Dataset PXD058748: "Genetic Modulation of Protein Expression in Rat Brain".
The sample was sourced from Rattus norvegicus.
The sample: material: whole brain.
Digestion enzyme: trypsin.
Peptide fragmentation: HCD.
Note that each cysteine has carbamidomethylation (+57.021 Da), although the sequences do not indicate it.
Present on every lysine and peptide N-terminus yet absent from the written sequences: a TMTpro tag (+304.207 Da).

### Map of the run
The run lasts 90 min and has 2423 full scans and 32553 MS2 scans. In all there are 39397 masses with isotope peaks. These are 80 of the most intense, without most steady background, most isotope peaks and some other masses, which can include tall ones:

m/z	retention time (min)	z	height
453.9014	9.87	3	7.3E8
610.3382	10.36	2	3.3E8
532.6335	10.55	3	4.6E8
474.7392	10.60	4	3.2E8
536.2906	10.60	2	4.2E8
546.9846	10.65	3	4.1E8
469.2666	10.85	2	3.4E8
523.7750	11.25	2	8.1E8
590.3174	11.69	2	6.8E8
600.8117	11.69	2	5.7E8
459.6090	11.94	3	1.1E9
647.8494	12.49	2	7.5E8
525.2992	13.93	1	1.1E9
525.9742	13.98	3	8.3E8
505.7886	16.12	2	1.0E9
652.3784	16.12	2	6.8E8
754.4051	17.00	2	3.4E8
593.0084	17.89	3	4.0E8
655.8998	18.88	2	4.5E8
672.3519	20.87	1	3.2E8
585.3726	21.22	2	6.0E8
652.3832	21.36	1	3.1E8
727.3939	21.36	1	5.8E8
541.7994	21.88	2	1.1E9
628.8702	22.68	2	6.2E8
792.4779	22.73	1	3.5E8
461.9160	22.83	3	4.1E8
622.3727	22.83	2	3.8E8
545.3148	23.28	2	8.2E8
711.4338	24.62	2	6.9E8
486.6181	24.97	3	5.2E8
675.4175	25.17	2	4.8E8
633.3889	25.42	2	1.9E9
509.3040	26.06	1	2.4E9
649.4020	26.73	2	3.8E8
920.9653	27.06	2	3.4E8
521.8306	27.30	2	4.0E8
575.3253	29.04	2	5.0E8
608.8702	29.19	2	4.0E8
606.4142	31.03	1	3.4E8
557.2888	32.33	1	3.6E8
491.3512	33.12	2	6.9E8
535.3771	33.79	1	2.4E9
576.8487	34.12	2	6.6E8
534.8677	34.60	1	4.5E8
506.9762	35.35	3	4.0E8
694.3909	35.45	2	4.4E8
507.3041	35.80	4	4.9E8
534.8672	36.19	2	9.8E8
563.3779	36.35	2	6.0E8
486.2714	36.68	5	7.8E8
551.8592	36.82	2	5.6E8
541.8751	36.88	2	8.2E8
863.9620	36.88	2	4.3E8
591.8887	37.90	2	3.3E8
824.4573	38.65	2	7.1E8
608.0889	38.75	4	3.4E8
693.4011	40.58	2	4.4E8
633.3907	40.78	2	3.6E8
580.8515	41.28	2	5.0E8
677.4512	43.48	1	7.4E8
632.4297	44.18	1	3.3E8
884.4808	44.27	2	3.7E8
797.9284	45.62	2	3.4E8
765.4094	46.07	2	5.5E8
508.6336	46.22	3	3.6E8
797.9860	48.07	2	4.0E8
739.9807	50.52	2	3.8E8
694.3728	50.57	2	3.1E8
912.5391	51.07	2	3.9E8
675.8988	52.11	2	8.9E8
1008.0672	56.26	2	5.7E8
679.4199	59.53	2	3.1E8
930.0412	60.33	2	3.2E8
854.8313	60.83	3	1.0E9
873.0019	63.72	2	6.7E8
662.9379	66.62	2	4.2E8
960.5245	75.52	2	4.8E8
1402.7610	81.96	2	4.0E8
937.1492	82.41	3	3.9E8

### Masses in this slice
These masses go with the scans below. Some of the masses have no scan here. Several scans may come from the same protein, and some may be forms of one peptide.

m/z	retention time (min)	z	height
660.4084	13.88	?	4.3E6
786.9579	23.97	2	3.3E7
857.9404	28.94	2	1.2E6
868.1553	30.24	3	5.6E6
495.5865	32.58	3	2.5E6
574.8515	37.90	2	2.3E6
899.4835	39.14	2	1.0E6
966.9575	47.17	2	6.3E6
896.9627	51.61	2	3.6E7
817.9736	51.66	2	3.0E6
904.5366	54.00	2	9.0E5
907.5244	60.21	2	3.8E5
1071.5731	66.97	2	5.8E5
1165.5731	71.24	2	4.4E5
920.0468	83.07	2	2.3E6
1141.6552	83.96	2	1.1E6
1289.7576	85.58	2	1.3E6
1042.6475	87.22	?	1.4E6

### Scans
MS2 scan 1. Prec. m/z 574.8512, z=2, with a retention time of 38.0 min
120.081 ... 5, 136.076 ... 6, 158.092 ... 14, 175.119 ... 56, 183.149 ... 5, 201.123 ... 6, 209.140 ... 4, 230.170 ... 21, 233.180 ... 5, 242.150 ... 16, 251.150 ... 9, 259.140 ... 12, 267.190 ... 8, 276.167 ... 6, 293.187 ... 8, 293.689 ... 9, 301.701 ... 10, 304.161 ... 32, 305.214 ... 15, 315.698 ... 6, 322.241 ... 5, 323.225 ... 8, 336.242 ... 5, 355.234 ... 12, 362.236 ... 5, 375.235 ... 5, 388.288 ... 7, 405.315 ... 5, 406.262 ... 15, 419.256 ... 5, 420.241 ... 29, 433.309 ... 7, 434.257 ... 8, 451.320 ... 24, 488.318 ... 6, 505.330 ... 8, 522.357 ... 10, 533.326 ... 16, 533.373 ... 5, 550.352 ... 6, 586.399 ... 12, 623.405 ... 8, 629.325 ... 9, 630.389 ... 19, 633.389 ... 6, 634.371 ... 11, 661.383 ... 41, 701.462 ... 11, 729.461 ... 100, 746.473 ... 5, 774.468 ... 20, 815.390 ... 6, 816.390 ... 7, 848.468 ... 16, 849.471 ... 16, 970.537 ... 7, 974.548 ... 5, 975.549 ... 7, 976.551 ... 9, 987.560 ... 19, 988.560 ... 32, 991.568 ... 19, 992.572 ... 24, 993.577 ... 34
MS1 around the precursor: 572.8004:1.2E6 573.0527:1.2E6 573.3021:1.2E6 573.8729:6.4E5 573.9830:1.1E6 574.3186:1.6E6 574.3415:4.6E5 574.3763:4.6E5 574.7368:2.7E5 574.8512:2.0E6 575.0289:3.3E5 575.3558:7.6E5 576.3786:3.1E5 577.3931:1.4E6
ID: DLQLVTR, probability 0.95
Peak annotations: y1 = 175.119; y2 = 276.167; y3 = 375.235; y4 = 488.318; y6 = 729.461; b1 = 420.241; b2 = 533.326; b3 = 661.383; b4 = 774.468; y1-NH3 = 158.092; y2-NH3 = 259.140; a2 = 505.330; a3 = 633.389; a4 = 746.473; int. LQL = 355.234; tag ion = 305.214

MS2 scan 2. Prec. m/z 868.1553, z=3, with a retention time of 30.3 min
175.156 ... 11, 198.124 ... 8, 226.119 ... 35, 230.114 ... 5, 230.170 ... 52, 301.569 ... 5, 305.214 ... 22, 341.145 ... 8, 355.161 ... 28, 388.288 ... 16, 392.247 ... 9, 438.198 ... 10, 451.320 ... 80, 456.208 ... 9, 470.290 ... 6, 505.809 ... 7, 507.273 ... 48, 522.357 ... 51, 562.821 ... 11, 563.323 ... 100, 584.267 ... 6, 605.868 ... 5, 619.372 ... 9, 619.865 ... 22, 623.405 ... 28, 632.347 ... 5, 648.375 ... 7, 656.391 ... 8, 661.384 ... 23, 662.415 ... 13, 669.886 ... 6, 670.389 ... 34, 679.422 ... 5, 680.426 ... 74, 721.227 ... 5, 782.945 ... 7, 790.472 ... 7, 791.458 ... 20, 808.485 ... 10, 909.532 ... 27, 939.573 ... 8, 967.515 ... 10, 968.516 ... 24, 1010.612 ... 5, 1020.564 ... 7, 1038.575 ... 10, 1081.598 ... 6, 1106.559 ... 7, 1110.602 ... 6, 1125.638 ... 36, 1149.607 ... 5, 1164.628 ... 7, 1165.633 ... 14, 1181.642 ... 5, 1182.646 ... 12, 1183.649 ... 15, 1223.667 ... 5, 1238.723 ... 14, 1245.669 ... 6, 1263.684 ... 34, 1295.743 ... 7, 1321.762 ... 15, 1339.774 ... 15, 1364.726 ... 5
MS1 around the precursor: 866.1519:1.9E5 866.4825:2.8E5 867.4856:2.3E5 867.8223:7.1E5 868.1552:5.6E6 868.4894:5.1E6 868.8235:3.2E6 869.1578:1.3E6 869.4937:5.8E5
ID: SDKADLTPQETQGTAK, probability 0.99
Peak annotations: y1 = 451.320; y2 = 522.357; y3 = 623.405; y4 = 680.426; y5 = 808.485; y6 = 909.532; y7 = 1038.575; y9 = 1263.684; y9++ = 632.347; y10 = 1364.726; b1 = 392.247; b2 = 507.273; b3 = 939.573; b3++ = 470.290; b4 = 1010.612; b4++ = 505.809; b5 = 1125.638; b5++ = 563.323; b6 = 1238.723; b6++ = 619.865; b7 = 1339.774; b7++ = 670.389; b9++ = 782.945; y4-H2O = 662.415; y5-H2O = 790.472; y5-NH3 = 791.458; y7-H2O = 1020.564; y8-NH3 = 1149.607; y9-H2O = 1245.669; b7-H2O = 1321.762; b7-H2O++ = 661.384; int. PQ-CO = 198.124; int. PQ = 226.119; int. TQ = 230.114; int. PQE = 355.161; int. TPQE = 456.208; int. PQETQ = 584.267; int. DKA = 619.372; tag ion = 305.214

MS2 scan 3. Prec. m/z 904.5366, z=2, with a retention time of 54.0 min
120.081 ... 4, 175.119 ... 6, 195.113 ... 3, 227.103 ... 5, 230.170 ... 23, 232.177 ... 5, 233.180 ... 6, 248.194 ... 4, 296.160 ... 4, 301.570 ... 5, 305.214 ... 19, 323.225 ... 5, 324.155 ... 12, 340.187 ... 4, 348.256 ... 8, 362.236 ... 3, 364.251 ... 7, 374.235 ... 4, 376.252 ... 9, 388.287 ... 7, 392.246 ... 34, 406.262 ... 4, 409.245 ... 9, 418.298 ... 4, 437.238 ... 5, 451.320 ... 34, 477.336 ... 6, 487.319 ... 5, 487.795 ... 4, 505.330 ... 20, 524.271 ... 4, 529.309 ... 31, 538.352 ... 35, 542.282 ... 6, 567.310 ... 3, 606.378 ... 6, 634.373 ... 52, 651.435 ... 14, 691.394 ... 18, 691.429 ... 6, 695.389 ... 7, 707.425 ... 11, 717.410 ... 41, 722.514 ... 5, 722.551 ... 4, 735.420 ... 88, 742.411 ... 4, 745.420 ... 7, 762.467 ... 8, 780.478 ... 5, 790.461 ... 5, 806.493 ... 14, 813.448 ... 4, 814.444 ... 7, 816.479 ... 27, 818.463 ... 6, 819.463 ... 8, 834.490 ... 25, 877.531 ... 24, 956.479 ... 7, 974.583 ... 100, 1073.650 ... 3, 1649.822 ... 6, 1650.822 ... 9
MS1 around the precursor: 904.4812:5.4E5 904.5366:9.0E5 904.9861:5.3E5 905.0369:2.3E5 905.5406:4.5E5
ID: SLETVPPEISK, probability 0.99
Peak annotations: y1 = 451.320; y2 = 538.352; y3 = 651.435; y4 = 780.478; y5 = 877.531; y6 = 974.583; y6++ = 487.795; y7 = 1073.650; b1 = 392.246; b2 = 505.330; b3 = 634.373; b4 = 735.420; b5 = 834.490; y4-H2O = 762.467; b2-H2O = 487.319; b4-H2O = 717.410; b5-H2O = 816.479; a1 = 364.251; a2 = 477.336; a3 = 606.378; a4 = 707.425; a5 = 806.493; int. PP = 195.113; int. PE = 227.103; int. PPE = 324.155; int. PEI = 340.187; int. PPEI = 437.238; int. PPEIS = 524.271; tag ion = 305.214

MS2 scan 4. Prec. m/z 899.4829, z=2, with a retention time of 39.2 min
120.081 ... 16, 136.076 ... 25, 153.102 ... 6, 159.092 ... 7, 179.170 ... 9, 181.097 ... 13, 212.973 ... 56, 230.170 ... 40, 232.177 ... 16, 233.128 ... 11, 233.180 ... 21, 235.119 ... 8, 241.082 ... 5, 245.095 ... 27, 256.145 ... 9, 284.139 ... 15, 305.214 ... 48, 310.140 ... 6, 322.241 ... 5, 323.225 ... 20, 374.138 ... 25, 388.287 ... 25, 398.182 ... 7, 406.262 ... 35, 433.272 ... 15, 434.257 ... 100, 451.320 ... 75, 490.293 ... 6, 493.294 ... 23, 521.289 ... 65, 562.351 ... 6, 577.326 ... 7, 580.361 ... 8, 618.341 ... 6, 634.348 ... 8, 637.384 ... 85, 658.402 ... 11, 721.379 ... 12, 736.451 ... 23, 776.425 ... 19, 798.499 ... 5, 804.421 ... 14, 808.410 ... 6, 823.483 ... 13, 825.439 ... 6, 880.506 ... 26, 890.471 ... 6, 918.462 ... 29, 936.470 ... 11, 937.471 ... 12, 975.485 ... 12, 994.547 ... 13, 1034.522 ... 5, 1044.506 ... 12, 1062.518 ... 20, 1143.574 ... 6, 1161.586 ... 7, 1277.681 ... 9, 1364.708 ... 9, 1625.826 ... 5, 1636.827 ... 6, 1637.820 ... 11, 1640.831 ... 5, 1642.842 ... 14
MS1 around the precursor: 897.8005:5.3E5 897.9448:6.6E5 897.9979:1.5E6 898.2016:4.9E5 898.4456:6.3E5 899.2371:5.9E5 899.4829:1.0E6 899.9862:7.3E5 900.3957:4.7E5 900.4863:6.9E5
ID: ESPWNGSVGEK, probability 0.99
Peak annotations: y1 = 451.320; y2 = 580.361; y3 = 637.384; y4 = 736.451; y5 = 823.483; y6 = 880.506; y7 = 994.547; y9 = 1277.681; y10 = 1364.708; b1 = 434.257; b2 = 521.289; b3 = 618.341; b4 = 804.421; b5 = 918.462; b6 = 975.485; b7 = 1062.518; b8 = 1161.586; y2-H2O = 562.351; b7-H2O = 1044.506; b8-H2O = 1143.574; a1 = 406.262; a2 = 493.294; a4 = 776.425; a7 = 1034.522; p-H2O++ = 890.471; int. PW-CO = 256.145; int. PW = 284.139; int. PWN = 398.182; immonium W = 159.092; tag ion = 305.214

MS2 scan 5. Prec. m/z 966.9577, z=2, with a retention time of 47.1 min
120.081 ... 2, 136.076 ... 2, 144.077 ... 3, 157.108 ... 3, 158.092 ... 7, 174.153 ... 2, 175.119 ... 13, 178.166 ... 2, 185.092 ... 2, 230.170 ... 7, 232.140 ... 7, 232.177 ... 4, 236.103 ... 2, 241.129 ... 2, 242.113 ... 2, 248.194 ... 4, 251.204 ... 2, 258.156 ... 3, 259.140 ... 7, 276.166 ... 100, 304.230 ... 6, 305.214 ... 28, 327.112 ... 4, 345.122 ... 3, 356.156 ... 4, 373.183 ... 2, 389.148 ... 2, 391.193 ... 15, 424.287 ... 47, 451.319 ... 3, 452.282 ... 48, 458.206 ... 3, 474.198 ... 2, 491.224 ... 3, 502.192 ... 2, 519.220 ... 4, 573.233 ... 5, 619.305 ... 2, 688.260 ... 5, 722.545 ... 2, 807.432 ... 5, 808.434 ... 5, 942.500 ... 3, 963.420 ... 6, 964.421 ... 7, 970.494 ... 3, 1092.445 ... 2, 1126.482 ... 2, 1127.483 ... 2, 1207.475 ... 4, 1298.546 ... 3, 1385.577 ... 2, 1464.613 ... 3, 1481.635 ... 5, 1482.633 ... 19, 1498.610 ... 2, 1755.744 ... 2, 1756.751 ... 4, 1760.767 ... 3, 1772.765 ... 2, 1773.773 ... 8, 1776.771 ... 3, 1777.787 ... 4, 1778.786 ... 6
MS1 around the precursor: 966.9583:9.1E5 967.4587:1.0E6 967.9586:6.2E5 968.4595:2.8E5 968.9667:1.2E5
ID: FPSGNYPSCLDDTR, probability 0.99
Peak annotations: y1 = 175.119; y2 = 276.166; y3 = 391.193; y5 = 619.305; y8 = 963.420; y9 = 1126.482; y13 = 1481.635; b1 = 452.282; b5 = 807.432; b6 = 970.494; y1-H2O = 157.108; y1-NH3 = 158.092; y2-H2O = 258.156; y2-NH3 = 259.140; y3-H2O = 373.183; y13-NH3 = 1464.613; a1 = 424.287; a6 = 942.500; int. PS = 185.092; int. PSG = 242.113; int. PSC-H2O = 327.112; int. PSC = 345.122; int. PSGN = 356.156; int. CLD = 389.148; int. PSCL = 458.206; int. PSGNY = 519.220; int. PSCLD = 573.233; int. PSCLDD = 688.260; immonium F = 120.081; immonium Y = 136.076; tag ion = 305.214; b5 isotope = 808.434; y8 isotope = 964.421; y9 isotope = 1127.483

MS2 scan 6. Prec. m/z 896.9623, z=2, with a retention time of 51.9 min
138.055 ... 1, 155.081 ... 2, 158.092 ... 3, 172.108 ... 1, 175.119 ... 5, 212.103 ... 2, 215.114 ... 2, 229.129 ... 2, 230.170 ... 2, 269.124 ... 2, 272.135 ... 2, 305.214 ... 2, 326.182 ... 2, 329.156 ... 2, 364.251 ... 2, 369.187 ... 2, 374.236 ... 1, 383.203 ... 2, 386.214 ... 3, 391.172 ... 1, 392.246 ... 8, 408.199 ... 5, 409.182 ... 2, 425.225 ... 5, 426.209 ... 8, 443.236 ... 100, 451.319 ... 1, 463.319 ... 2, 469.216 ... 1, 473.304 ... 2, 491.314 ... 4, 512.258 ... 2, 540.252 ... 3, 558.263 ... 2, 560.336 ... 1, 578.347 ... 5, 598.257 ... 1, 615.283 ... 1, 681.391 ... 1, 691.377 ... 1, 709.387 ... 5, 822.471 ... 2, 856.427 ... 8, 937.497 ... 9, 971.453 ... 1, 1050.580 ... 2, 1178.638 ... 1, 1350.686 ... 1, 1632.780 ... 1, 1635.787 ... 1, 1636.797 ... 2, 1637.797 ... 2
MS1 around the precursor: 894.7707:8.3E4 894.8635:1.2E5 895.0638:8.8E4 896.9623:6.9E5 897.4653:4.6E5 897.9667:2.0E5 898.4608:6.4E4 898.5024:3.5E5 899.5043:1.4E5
ID: SVSMLDLQGDGPGGR, probability 0.99
Peak annotations: y1 = 175.119; y4 = 386.214; y5 = 443.236; y6 = 558.263; y7 = 615.283; y9 = 856.427; y10 = 971.453; b1 = 392.246; b2 = 491.314; b3 = 578.347; b4 = 709.387; b5 = 822.471; b6 = 937.497; b7 = 1050.580; b8 = 1178.638; b10 = 1350.686; y1-NH3 = 158.092; y2-NH3 = 215.114; y3-NH3 = 272.135; y4-NH3 = 369.187; y5-NH3 = 426.209; y6-H2O = 540.252; y7-NH3 = 598.257; b2-H2O = 473.304; b3-H2O = 560.336; b4-H2O = 691.377; a1 = 364.251; a2 = 463.319; a4 = 681.391; int. GP = 155.081; int. GPG = 212.103; int. GPGG = 269.124; tag ion = 305.214

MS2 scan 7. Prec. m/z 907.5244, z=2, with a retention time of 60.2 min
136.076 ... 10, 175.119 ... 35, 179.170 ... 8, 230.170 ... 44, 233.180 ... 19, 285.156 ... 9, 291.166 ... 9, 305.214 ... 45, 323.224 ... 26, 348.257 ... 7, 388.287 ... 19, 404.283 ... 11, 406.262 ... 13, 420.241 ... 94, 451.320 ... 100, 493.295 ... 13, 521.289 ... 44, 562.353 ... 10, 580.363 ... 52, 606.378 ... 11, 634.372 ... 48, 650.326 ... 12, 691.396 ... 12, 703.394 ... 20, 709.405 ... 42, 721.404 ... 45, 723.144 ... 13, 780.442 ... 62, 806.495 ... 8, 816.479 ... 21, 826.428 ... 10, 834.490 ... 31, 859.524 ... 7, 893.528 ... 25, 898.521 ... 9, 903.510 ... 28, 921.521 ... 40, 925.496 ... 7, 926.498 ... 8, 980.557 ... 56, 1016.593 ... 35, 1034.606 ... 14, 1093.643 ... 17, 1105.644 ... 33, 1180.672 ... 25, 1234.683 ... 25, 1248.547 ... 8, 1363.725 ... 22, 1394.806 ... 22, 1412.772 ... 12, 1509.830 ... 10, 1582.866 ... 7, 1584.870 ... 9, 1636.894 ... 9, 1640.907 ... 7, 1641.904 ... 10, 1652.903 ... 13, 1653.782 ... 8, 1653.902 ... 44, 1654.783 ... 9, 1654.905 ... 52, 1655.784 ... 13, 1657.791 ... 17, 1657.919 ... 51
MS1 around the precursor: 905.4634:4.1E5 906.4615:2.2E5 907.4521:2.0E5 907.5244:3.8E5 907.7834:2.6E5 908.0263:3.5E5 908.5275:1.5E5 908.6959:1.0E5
ID: DTLSLSLAEEK, probability 0.99
Peak annotations: y1 = 451.320; y2 = 580.363; y3 = 709.405; y4 = 780.442; y5 = 893.528; y6 = 980.557; y7 = 1093.643; y8 = 1180.672; y10 = 1394.806; b1 = 420.241; b2 = 521.289; b3 = 634.372; b4 = 721.404; b5 = 834.490; b6 = 921.521; b7 = 1034.606; b8 = 1105.644; b9 = 1234.683; b10 = 1363.725; y2-H2O = 562.353; y3-H2O = 691.396; b4-H2O = 703.394; b5-H2O = 816.479; b6-H2O = 903.510; b7-H2O = 1016.593; a2 = 493.295; a3 = 606.378; a5 = 806.495; p-H2O++ = 898.521; tag ion = 305.214

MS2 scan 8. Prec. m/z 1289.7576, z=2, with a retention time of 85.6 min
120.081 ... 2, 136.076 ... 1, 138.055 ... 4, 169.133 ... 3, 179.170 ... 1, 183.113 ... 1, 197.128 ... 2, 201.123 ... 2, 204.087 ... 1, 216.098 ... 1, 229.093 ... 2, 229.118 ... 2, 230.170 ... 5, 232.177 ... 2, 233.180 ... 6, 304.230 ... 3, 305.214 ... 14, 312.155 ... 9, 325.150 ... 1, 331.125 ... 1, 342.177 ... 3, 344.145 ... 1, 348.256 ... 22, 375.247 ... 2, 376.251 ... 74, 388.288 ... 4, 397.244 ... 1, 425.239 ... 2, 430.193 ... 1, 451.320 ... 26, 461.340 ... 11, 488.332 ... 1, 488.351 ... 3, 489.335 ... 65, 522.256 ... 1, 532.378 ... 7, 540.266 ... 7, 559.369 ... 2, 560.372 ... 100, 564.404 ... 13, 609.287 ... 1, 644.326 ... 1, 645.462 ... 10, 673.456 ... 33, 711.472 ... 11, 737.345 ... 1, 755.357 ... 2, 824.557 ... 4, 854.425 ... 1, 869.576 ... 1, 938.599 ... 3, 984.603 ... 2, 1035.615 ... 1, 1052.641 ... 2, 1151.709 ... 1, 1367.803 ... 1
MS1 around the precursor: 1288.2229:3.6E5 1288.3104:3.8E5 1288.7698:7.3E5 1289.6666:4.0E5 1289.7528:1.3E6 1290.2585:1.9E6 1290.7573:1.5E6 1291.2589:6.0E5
ID: AIAIPVDLDSQVNNLFLK, probability 0.99
Peak annotations: y1 = 451.320; y2 = 564.404; y3 = 711.472; y4 = 824.557; y5 = 938.599; y6 = 1052.641; y7 = 1151.709; b1 = 376.251; b2 = 489.335; b3 = 560.372; b4 = 673.456; b6 = 869.576; b7 = 984.603; y6-NH3 = 1035.615; a1 = 348.256; a2 = 461.340; a3 = 532.378; a4 = 645.462; int. PV-CO = 169.133; int. PV = 197.128; int. DL-CO = 201.123; int. SQ = 216.098; int. NN = 229.093; int. DL = 229.118; int. PVD = 312.155; int. DSQ = 331.125; int. QVN = 342.177; int. DLD = 344.145; int. IPVD = 425.239; int. DSQV = 430.193; int. PVDLD = 540.266; immonium F = 120.081; tag ion = 305.214

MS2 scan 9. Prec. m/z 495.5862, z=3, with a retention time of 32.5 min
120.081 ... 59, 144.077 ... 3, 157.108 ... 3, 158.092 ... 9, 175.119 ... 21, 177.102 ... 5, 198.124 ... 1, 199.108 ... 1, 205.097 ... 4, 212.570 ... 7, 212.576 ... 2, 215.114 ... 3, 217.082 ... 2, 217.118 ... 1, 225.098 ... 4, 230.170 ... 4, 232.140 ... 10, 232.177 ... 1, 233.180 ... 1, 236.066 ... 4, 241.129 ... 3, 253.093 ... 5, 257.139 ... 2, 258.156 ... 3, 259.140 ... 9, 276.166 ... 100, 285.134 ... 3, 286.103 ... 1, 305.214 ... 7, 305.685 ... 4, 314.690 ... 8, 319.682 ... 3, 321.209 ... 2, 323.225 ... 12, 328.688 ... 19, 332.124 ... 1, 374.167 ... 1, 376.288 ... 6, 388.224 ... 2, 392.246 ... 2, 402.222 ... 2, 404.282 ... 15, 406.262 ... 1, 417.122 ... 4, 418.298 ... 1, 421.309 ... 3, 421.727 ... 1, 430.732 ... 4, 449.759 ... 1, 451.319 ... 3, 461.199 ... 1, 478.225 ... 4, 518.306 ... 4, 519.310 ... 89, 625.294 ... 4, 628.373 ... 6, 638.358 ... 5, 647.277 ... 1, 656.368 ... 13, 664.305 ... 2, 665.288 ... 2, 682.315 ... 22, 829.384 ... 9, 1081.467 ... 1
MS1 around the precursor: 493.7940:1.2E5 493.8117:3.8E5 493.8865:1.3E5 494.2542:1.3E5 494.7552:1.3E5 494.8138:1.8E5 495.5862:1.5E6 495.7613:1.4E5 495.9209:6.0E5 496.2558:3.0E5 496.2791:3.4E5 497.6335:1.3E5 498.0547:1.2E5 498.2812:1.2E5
ID: VDHFGFSDTR, probability 0.99
Peak annotations: y1 = 175.119; y2 = 276.166; y4 = 478.225; y5 = 625.294; y6 = 682.315; y7 = 829.384; y9 = 1081.467; b1 = 404.282; b2 = 519.310; b3 = 656.368; b3++ = 328.688; b4++ = 402.222; b5++ = 430.732; y1-H2O = 157.108; y1-NH3 = 158.092; y2-H2O = 258.156; y2-NH3 = 259.140; y3-NH3 = 374.167; y4-NH3 = 461.199; y6-H2O = 664.305; y6-NH3 = 665.288; b3-H2O = 638.358; b3-H2O++ = 319.682; b5-H2O++ = 421.727; a1 = 376.288; a3 = 628.373; int. FG-CO = 177.102; int. FG = 205.097; int. DT = 217.082; int. DH-CO = 225.098; int. DH = 253.093; int. HF-CO = 257.139; int. HF = 285.134; immonium F = 120.081; tag ion = 305.214

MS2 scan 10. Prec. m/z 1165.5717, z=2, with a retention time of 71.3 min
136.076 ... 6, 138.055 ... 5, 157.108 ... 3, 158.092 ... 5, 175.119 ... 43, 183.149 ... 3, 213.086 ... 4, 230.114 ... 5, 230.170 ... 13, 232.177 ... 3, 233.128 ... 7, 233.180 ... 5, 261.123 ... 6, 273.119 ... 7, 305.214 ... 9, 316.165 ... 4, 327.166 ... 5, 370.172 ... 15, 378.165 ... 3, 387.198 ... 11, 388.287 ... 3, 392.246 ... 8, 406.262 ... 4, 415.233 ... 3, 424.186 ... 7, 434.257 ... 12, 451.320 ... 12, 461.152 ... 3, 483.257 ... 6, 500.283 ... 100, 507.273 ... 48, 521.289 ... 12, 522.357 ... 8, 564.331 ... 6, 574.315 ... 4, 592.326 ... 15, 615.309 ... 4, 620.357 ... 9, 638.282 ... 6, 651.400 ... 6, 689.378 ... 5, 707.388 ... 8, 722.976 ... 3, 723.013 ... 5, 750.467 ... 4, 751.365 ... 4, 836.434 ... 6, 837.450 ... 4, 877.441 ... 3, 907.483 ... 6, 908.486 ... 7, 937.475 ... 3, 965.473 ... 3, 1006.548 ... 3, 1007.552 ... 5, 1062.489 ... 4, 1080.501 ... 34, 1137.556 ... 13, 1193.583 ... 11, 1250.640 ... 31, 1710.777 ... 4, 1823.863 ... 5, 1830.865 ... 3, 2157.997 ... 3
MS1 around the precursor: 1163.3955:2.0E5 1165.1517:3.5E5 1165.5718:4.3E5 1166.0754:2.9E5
ID: SDLSEEDLPYYVDLPDR, probability 0.99
Peak annotations: y1 = 175.119; y3 = 387.198; y4 = 500.283; y5 = 615.309; y7 = 877.441; y9 = 1137.556; y10 = 1250.640; y14 = 1710.777; y15 = 1823.863; b1 = 392.246; b2 = 507.273; b3 = 620.357; b4 = 707.388; b5 = 836.434; b6 = 965.473; b7 = 1080.501; b8 = 1193.583; b13 = 1830.865; y1-H2O = 157.108; y1-NH3 = 158.092; y2-NH3 = 273.119; y3-NH3 = 370.172; y4-NH3 = 483.257; b4-H2O = 689.378; b7-H2O = 1062.489; a6 = 937.475; int. PD = 213.086; int. PY-CO = 233.128; int. PY = 261.123; int. YVD = 378.165; int. PYY = 424.186; int. SEED = 461.152; int. PYYVD = 638.282; int. PYYVDL = 751.365; immonium Y = 136.076; tag ion = 305.214

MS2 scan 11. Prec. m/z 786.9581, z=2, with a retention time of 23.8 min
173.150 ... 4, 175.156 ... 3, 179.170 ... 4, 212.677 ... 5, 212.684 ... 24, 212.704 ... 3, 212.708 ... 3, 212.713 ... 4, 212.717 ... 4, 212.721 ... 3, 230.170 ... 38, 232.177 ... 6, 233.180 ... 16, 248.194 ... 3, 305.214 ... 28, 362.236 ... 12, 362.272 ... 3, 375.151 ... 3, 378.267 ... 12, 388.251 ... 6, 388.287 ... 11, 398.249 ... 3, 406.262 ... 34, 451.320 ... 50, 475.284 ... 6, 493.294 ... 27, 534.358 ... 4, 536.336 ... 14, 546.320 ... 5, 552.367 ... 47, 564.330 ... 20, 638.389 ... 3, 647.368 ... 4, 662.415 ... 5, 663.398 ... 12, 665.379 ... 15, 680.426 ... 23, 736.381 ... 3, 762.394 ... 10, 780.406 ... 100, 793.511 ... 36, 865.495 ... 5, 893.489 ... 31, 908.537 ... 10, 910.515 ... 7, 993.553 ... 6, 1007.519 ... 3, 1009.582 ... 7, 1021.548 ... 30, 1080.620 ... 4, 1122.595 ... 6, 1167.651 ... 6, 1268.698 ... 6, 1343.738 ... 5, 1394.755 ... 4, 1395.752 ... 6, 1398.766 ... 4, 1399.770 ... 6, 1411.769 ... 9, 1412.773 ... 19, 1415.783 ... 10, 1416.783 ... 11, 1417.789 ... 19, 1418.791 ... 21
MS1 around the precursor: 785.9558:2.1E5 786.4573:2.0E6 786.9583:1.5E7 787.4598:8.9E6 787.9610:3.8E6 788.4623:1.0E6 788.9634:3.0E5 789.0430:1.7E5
ID: TSATDLQTK, probability 0.99
Peak annotations: y1 = 451.320; y2 = 552.367; y3 = 680.426; y4 = 793.511; y5 = 908.537; y6 = 1009.582; y7 = 1080.620; y8 = 1167.651; b1 = 406.262; b2 = 493.294; b3 = 564.330; b4 = 665.379; b5 = 780.406; b6 = 893.489; b7 = 1021.548; b8 = 1122.595; y2-H2O = 534.358; y3-H2O = 662.415; y3-NH3 = 663.398; y4-H2O++ = 388.251; b2-H2O = 475.284; b3-H2O = 546.320; b4-H2O = 647.368; b5-H2O = 762.394; a1 = 378.267; a3 = 536.336; a6 = 865.495; a7 = 993.553; int. SATD = 375.151; tag ion = 305.214

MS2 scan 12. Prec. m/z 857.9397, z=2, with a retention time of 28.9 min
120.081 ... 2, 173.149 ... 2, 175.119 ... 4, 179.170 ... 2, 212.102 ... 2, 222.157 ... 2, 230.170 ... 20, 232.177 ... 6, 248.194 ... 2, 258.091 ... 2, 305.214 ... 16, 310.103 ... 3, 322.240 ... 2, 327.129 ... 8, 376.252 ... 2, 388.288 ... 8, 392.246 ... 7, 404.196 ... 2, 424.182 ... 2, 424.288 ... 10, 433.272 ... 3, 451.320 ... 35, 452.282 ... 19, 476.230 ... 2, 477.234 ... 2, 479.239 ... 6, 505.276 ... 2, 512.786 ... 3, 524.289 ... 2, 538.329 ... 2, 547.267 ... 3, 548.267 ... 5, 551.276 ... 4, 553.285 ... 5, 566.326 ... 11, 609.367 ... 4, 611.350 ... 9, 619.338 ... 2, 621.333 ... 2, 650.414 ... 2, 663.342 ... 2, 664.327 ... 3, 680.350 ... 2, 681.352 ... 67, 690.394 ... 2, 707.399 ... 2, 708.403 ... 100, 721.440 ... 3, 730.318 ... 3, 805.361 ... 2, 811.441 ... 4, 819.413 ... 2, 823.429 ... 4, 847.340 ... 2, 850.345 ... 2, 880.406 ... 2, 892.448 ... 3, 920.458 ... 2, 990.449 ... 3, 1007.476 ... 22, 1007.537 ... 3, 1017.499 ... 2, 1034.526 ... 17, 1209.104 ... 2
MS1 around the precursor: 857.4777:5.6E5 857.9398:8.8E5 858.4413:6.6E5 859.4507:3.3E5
ID: FNDPNDPCK, probability 0.99
Peak annotations: y1 = 451.320; y2 = 611.350; y3 = 708.403; y4 = 823.429; y6 = 1034.526; b1 = 452.282; b2 = 566.326; b3 = 681.352; b5 = 892.448; b6 = 1007.476; y3-H2O = 690.394; y6-NH3 = 1017.499; b3-H2O = 663.342; b3-NH3 = 664.327; b6-NH3 = 990.449; a1 = 424.288; a2 = 538.329; int. PN = 212.102; int. PC = 258.091; int. NDP = 327.129; int. PNDP = 424.182; immonium F = 120.081; tag ion = 305.214

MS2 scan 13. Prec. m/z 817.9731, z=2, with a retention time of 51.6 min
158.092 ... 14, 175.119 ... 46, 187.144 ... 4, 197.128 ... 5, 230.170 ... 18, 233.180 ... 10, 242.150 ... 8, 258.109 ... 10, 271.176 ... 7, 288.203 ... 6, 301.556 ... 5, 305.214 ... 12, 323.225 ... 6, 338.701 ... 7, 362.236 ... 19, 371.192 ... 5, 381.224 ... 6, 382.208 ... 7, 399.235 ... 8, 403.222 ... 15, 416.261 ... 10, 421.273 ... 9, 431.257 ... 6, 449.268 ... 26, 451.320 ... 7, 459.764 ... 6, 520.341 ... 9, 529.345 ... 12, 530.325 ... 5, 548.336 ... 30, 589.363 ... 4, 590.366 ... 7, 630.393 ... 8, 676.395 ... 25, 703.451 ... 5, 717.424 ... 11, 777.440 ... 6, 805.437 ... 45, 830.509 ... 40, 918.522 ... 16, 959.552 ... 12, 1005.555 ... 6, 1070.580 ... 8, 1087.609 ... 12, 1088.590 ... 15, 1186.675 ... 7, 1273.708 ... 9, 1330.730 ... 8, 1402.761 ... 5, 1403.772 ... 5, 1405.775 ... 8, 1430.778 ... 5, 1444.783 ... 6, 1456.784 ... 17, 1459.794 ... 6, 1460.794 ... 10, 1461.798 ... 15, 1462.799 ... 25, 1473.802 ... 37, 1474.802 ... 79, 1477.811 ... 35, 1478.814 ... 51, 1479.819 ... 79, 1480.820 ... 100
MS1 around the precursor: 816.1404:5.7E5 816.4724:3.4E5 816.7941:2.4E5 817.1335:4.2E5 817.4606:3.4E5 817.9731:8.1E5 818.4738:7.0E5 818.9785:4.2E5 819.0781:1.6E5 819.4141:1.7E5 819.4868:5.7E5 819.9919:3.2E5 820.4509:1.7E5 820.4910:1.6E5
ID: GSVQELSTIQIR, probability 0.99
Peak annotations: y1 = 175.119; y2 = 288.203; y3 = 416.261; y4 = 529.345; y5 = 630.393; y6 = 717.424; y7 = 830.509; y8 = 959.552; y9 = 1087.609; y10 = 1186.675; y11 = 1273.708; b1 = 362.236; b2 = 449.268; b3 = 548.336; b4 = 676.395; b5 = 805.437; b6 = 918.522; b7 = 1005.555; y1-NH3 = 158.092; y2-NH3 = 271.176; y3-NH3 = 399.235; y9-NH3 = 1070.580; b2-H2O = 431.257; b3-H2O = 530.325; b8-H2O = 1088.590; a2 = 421.273; a3 = 520.341; a5 = 777.440; int. IQ = 242.150; int. QE = 258.109; int. QEL = 371.192; tag ion = 305.214

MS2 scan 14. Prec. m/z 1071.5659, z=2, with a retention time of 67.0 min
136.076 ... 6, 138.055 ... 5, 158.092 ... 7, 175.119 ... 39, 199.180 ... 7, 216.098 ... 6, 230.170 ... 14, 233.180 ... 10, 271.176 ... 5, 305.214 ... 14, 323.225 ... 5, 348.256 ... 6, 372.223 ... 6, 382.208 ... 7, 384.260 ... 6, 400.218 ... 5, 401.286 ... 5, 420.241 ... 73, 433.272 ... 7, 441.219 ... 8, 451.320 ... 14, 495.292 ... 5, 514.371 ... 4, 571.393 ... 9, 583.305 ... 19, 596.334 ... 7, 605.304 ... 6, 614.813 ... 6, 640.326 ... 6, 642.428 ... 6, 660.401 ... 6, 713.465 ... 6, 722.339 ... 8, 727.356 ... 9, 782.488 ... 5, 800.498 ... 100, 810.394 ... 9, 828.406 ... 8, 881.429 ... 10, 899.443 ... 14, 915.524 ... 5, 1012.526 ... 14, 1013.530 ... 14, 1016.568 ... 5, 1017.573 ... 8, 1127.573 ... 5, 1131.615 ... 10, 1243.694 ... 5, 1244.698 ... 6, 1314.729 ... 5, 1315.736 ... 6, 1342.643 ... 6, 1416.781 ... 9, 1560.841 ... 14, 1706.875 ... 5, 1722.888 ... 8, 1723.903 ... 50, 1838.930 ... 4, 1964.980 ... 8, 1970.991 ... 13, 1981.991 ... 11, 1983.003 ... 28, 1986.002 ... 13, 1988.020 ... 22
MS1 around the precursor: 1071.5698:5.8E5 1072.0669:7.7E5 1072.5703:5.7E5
ID: DYGSTALNTDSAAGLLIR, probability 0.90
Peak annotations: y1 = 175.119; y3 = 401.286; y4 = 514.371; y5 = 571.393; y6 = 642.428; y7 = 713.465; y8 = 800.498; y9 = 915.524; y10 = 1016.568; y12 = 1243.694; y13 = 1314.729; y17 = 1722.888; b1 = 420.241; b2 = 583.305; b3 = 640.326; b4 = 727.356; b5 = 828.406; b6 = 899.443; b7 = 1012.526; b10 = 1342.643; y1-NH3 = 158.092; y2-NH3 = 271.176; y3-NH3 = 384.260; y8-H2O = 782.488; b5-H2O = 810.394; b6-H2O = 881.429; int. NT = 216.098; int. TALN = 400.218; immonium Y = 136.076; tag ion = 305.214; b7 isotope = 1013.530; y12 isotope = 1244.698; y13 isotope = 1315.736

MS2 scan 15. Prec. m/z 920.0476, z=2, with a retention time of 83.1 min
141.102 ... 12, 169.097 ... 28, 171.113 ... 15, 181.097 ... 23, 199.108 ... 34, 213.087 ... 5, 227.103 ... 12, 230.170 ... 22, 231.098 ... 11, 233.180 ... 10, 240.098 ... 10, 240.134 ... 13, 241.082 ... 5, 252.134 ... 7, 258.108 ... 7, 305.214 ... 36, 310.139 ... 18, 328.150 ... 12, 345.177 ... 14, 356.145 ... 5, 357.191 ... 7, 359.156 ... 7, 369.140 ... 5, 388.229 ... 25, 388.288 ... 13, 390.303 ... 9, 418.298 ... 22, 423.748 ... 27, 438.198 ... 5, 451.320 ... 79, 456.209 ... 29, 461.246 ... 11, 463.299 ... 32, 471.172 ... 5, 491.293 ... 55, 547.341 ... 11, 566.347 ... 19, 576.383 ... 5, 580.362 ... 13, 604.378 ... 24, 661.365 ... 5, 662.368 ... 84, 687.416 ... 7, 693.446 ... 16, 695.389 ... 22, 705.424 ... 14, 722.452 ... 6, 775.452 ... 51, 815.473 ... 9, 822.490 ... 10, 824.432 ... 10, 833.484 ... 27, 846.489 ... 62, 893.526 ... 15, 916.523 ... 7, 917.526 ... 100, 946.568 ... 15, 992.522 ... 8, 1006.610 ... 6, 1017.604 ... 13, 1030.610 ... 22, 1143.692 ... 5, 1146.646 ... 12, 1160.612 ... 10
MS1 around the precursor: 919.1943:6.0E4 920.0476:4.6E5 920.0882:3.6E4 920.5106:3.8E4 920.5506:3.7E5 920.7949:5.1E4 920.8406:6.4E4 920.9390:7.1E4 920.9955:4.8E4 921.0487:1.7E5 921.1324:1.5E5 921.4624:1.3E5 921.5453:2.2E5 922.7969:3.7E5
ID: WLTQIAELEK, probability 0.99
Peak annotations: y1 = 451.320; y2 = 580.362; y3 = 693.446; y4 = 822.490; y5 = 893.526; y6 = 1006.610; b1 = 491.293; b2 = 604.378; b3 = 705.424; b4 = 833.484; b5 = 946.568; b6 = 1017.604; b7 = 1146.646; b3-H2O = 687.416; b4-H2O = 815.473; a1 = 463.299; a2 = 576.383; tag ion = 305.214

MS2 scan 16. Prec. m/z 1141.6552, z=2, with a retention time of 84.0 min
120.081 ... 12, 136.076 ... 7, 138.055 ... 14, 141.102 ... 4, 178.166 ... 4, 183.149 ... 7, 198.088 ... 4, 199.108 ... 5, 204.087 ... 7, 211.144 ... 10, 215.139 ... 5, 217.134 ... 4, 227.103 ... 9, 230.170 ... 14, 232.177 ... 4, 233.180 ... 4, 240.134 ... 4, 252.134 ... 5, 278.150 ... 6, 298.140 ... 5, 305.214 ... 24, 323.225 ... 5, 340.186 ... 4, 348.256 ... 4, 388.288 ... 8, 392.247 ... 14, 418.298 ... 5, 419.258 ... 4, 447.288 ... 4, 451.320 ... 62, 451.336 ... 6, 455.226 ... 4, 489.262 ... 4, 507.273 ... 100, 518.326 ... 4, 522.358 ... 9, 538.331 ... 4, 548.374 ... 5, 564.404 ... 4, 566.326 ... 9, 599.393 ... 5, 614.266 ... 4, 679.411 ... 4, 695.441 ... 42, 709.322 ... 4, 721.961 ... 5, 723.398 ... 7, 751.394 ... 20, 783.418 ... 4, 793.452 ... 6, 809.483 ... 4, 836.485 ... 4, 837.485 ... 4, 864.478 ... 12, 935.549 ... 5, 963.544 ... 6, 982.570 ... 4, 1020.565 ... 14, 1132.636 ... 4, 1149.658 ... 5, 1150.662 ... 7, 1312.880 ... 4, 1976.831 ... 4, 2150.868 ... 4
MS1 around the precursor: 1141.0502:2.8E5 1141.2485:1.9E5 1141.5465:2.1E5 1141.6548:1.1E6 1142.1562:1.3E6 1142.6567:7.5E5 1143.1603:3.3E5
ID: SDPFLVGIPAATNPFK, probability 0.99
Peak annotations: y1 = 451.320; y3 = 695.441; y4 = 809.483; y8 = 1149.658; b1 = 392.247; b2 = 507.273; b4 = 751.394; b5 = 864.478; b6 = 963.544; b7 = 1020.565; y8-H2O++ = 566.326; b2-H2O = 489.262; a4 = 723.398; a5 = 836.485; a6 = 935.549; int. IP-CO = 183.149; int. IP = 211.144; int. PAA = 240.134; int. PAATN = 455.226; immonium F = 120.081; tag ion = 305.214; a5 isotope = 837.485

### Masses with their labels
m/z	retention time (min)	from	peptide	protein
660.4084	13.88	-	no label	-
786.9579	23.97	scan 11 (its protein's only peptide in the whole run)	TSATDLQTK	Bpnt1 (rests on one peptide)
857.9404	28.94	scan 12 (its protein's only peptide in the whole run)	FNDPNDPCK	Supv3l1 (rests on one peptide)
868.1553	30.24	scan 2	SDKADLTPQETQGTAK	Bcas1 (or a close relative)
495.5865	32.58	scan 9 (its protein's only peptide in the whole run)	VDHFGFSDTR	Prcp (rests on one peptide)
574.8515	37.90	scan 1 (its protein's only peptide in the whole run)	DLQLVTR	Pus10 (rests on one peptide)
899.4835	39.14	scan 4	ESPWNGSVGEK	Herc1
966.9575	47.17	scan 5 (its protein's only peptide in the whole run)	FPSGNYPSCLDDTR	Lancl1 (rests on one peptide)
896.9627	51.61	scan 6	SVSMLDLQGDGPGGR	Syngap1
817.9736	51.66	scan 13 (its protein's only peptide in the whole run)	GSVQELSTIQIR	Kcnd2 (rests on one peptide)
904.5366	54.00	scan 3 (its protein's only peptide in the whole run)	SLETVPPEISK	Son (rests on one peptide)
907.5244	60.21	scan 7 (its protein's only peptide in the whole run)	DTLSLSLAEEK	Crocc2 (rests on one peptide)
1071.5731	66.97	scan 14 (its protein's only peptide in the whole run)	DYGSTALNTDSAAGLLIR	Ralgapb (rests on one peptide)
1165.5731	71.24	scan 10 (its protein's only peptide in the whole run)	SDLSEEDLPYYVDLPDR	Dop1b (rests on one peptide)
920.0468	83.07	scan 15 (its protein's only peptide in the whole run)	WLTQIAELEK	Hip1 (rests on one peptide)
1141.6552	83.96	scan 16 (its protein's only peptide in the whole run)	SDPFLVGIPAATNPFK	Gng14 (rests on one peptide)
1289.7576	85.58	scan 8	AIAIPVDLDSQVNNLFLK	Itpr1
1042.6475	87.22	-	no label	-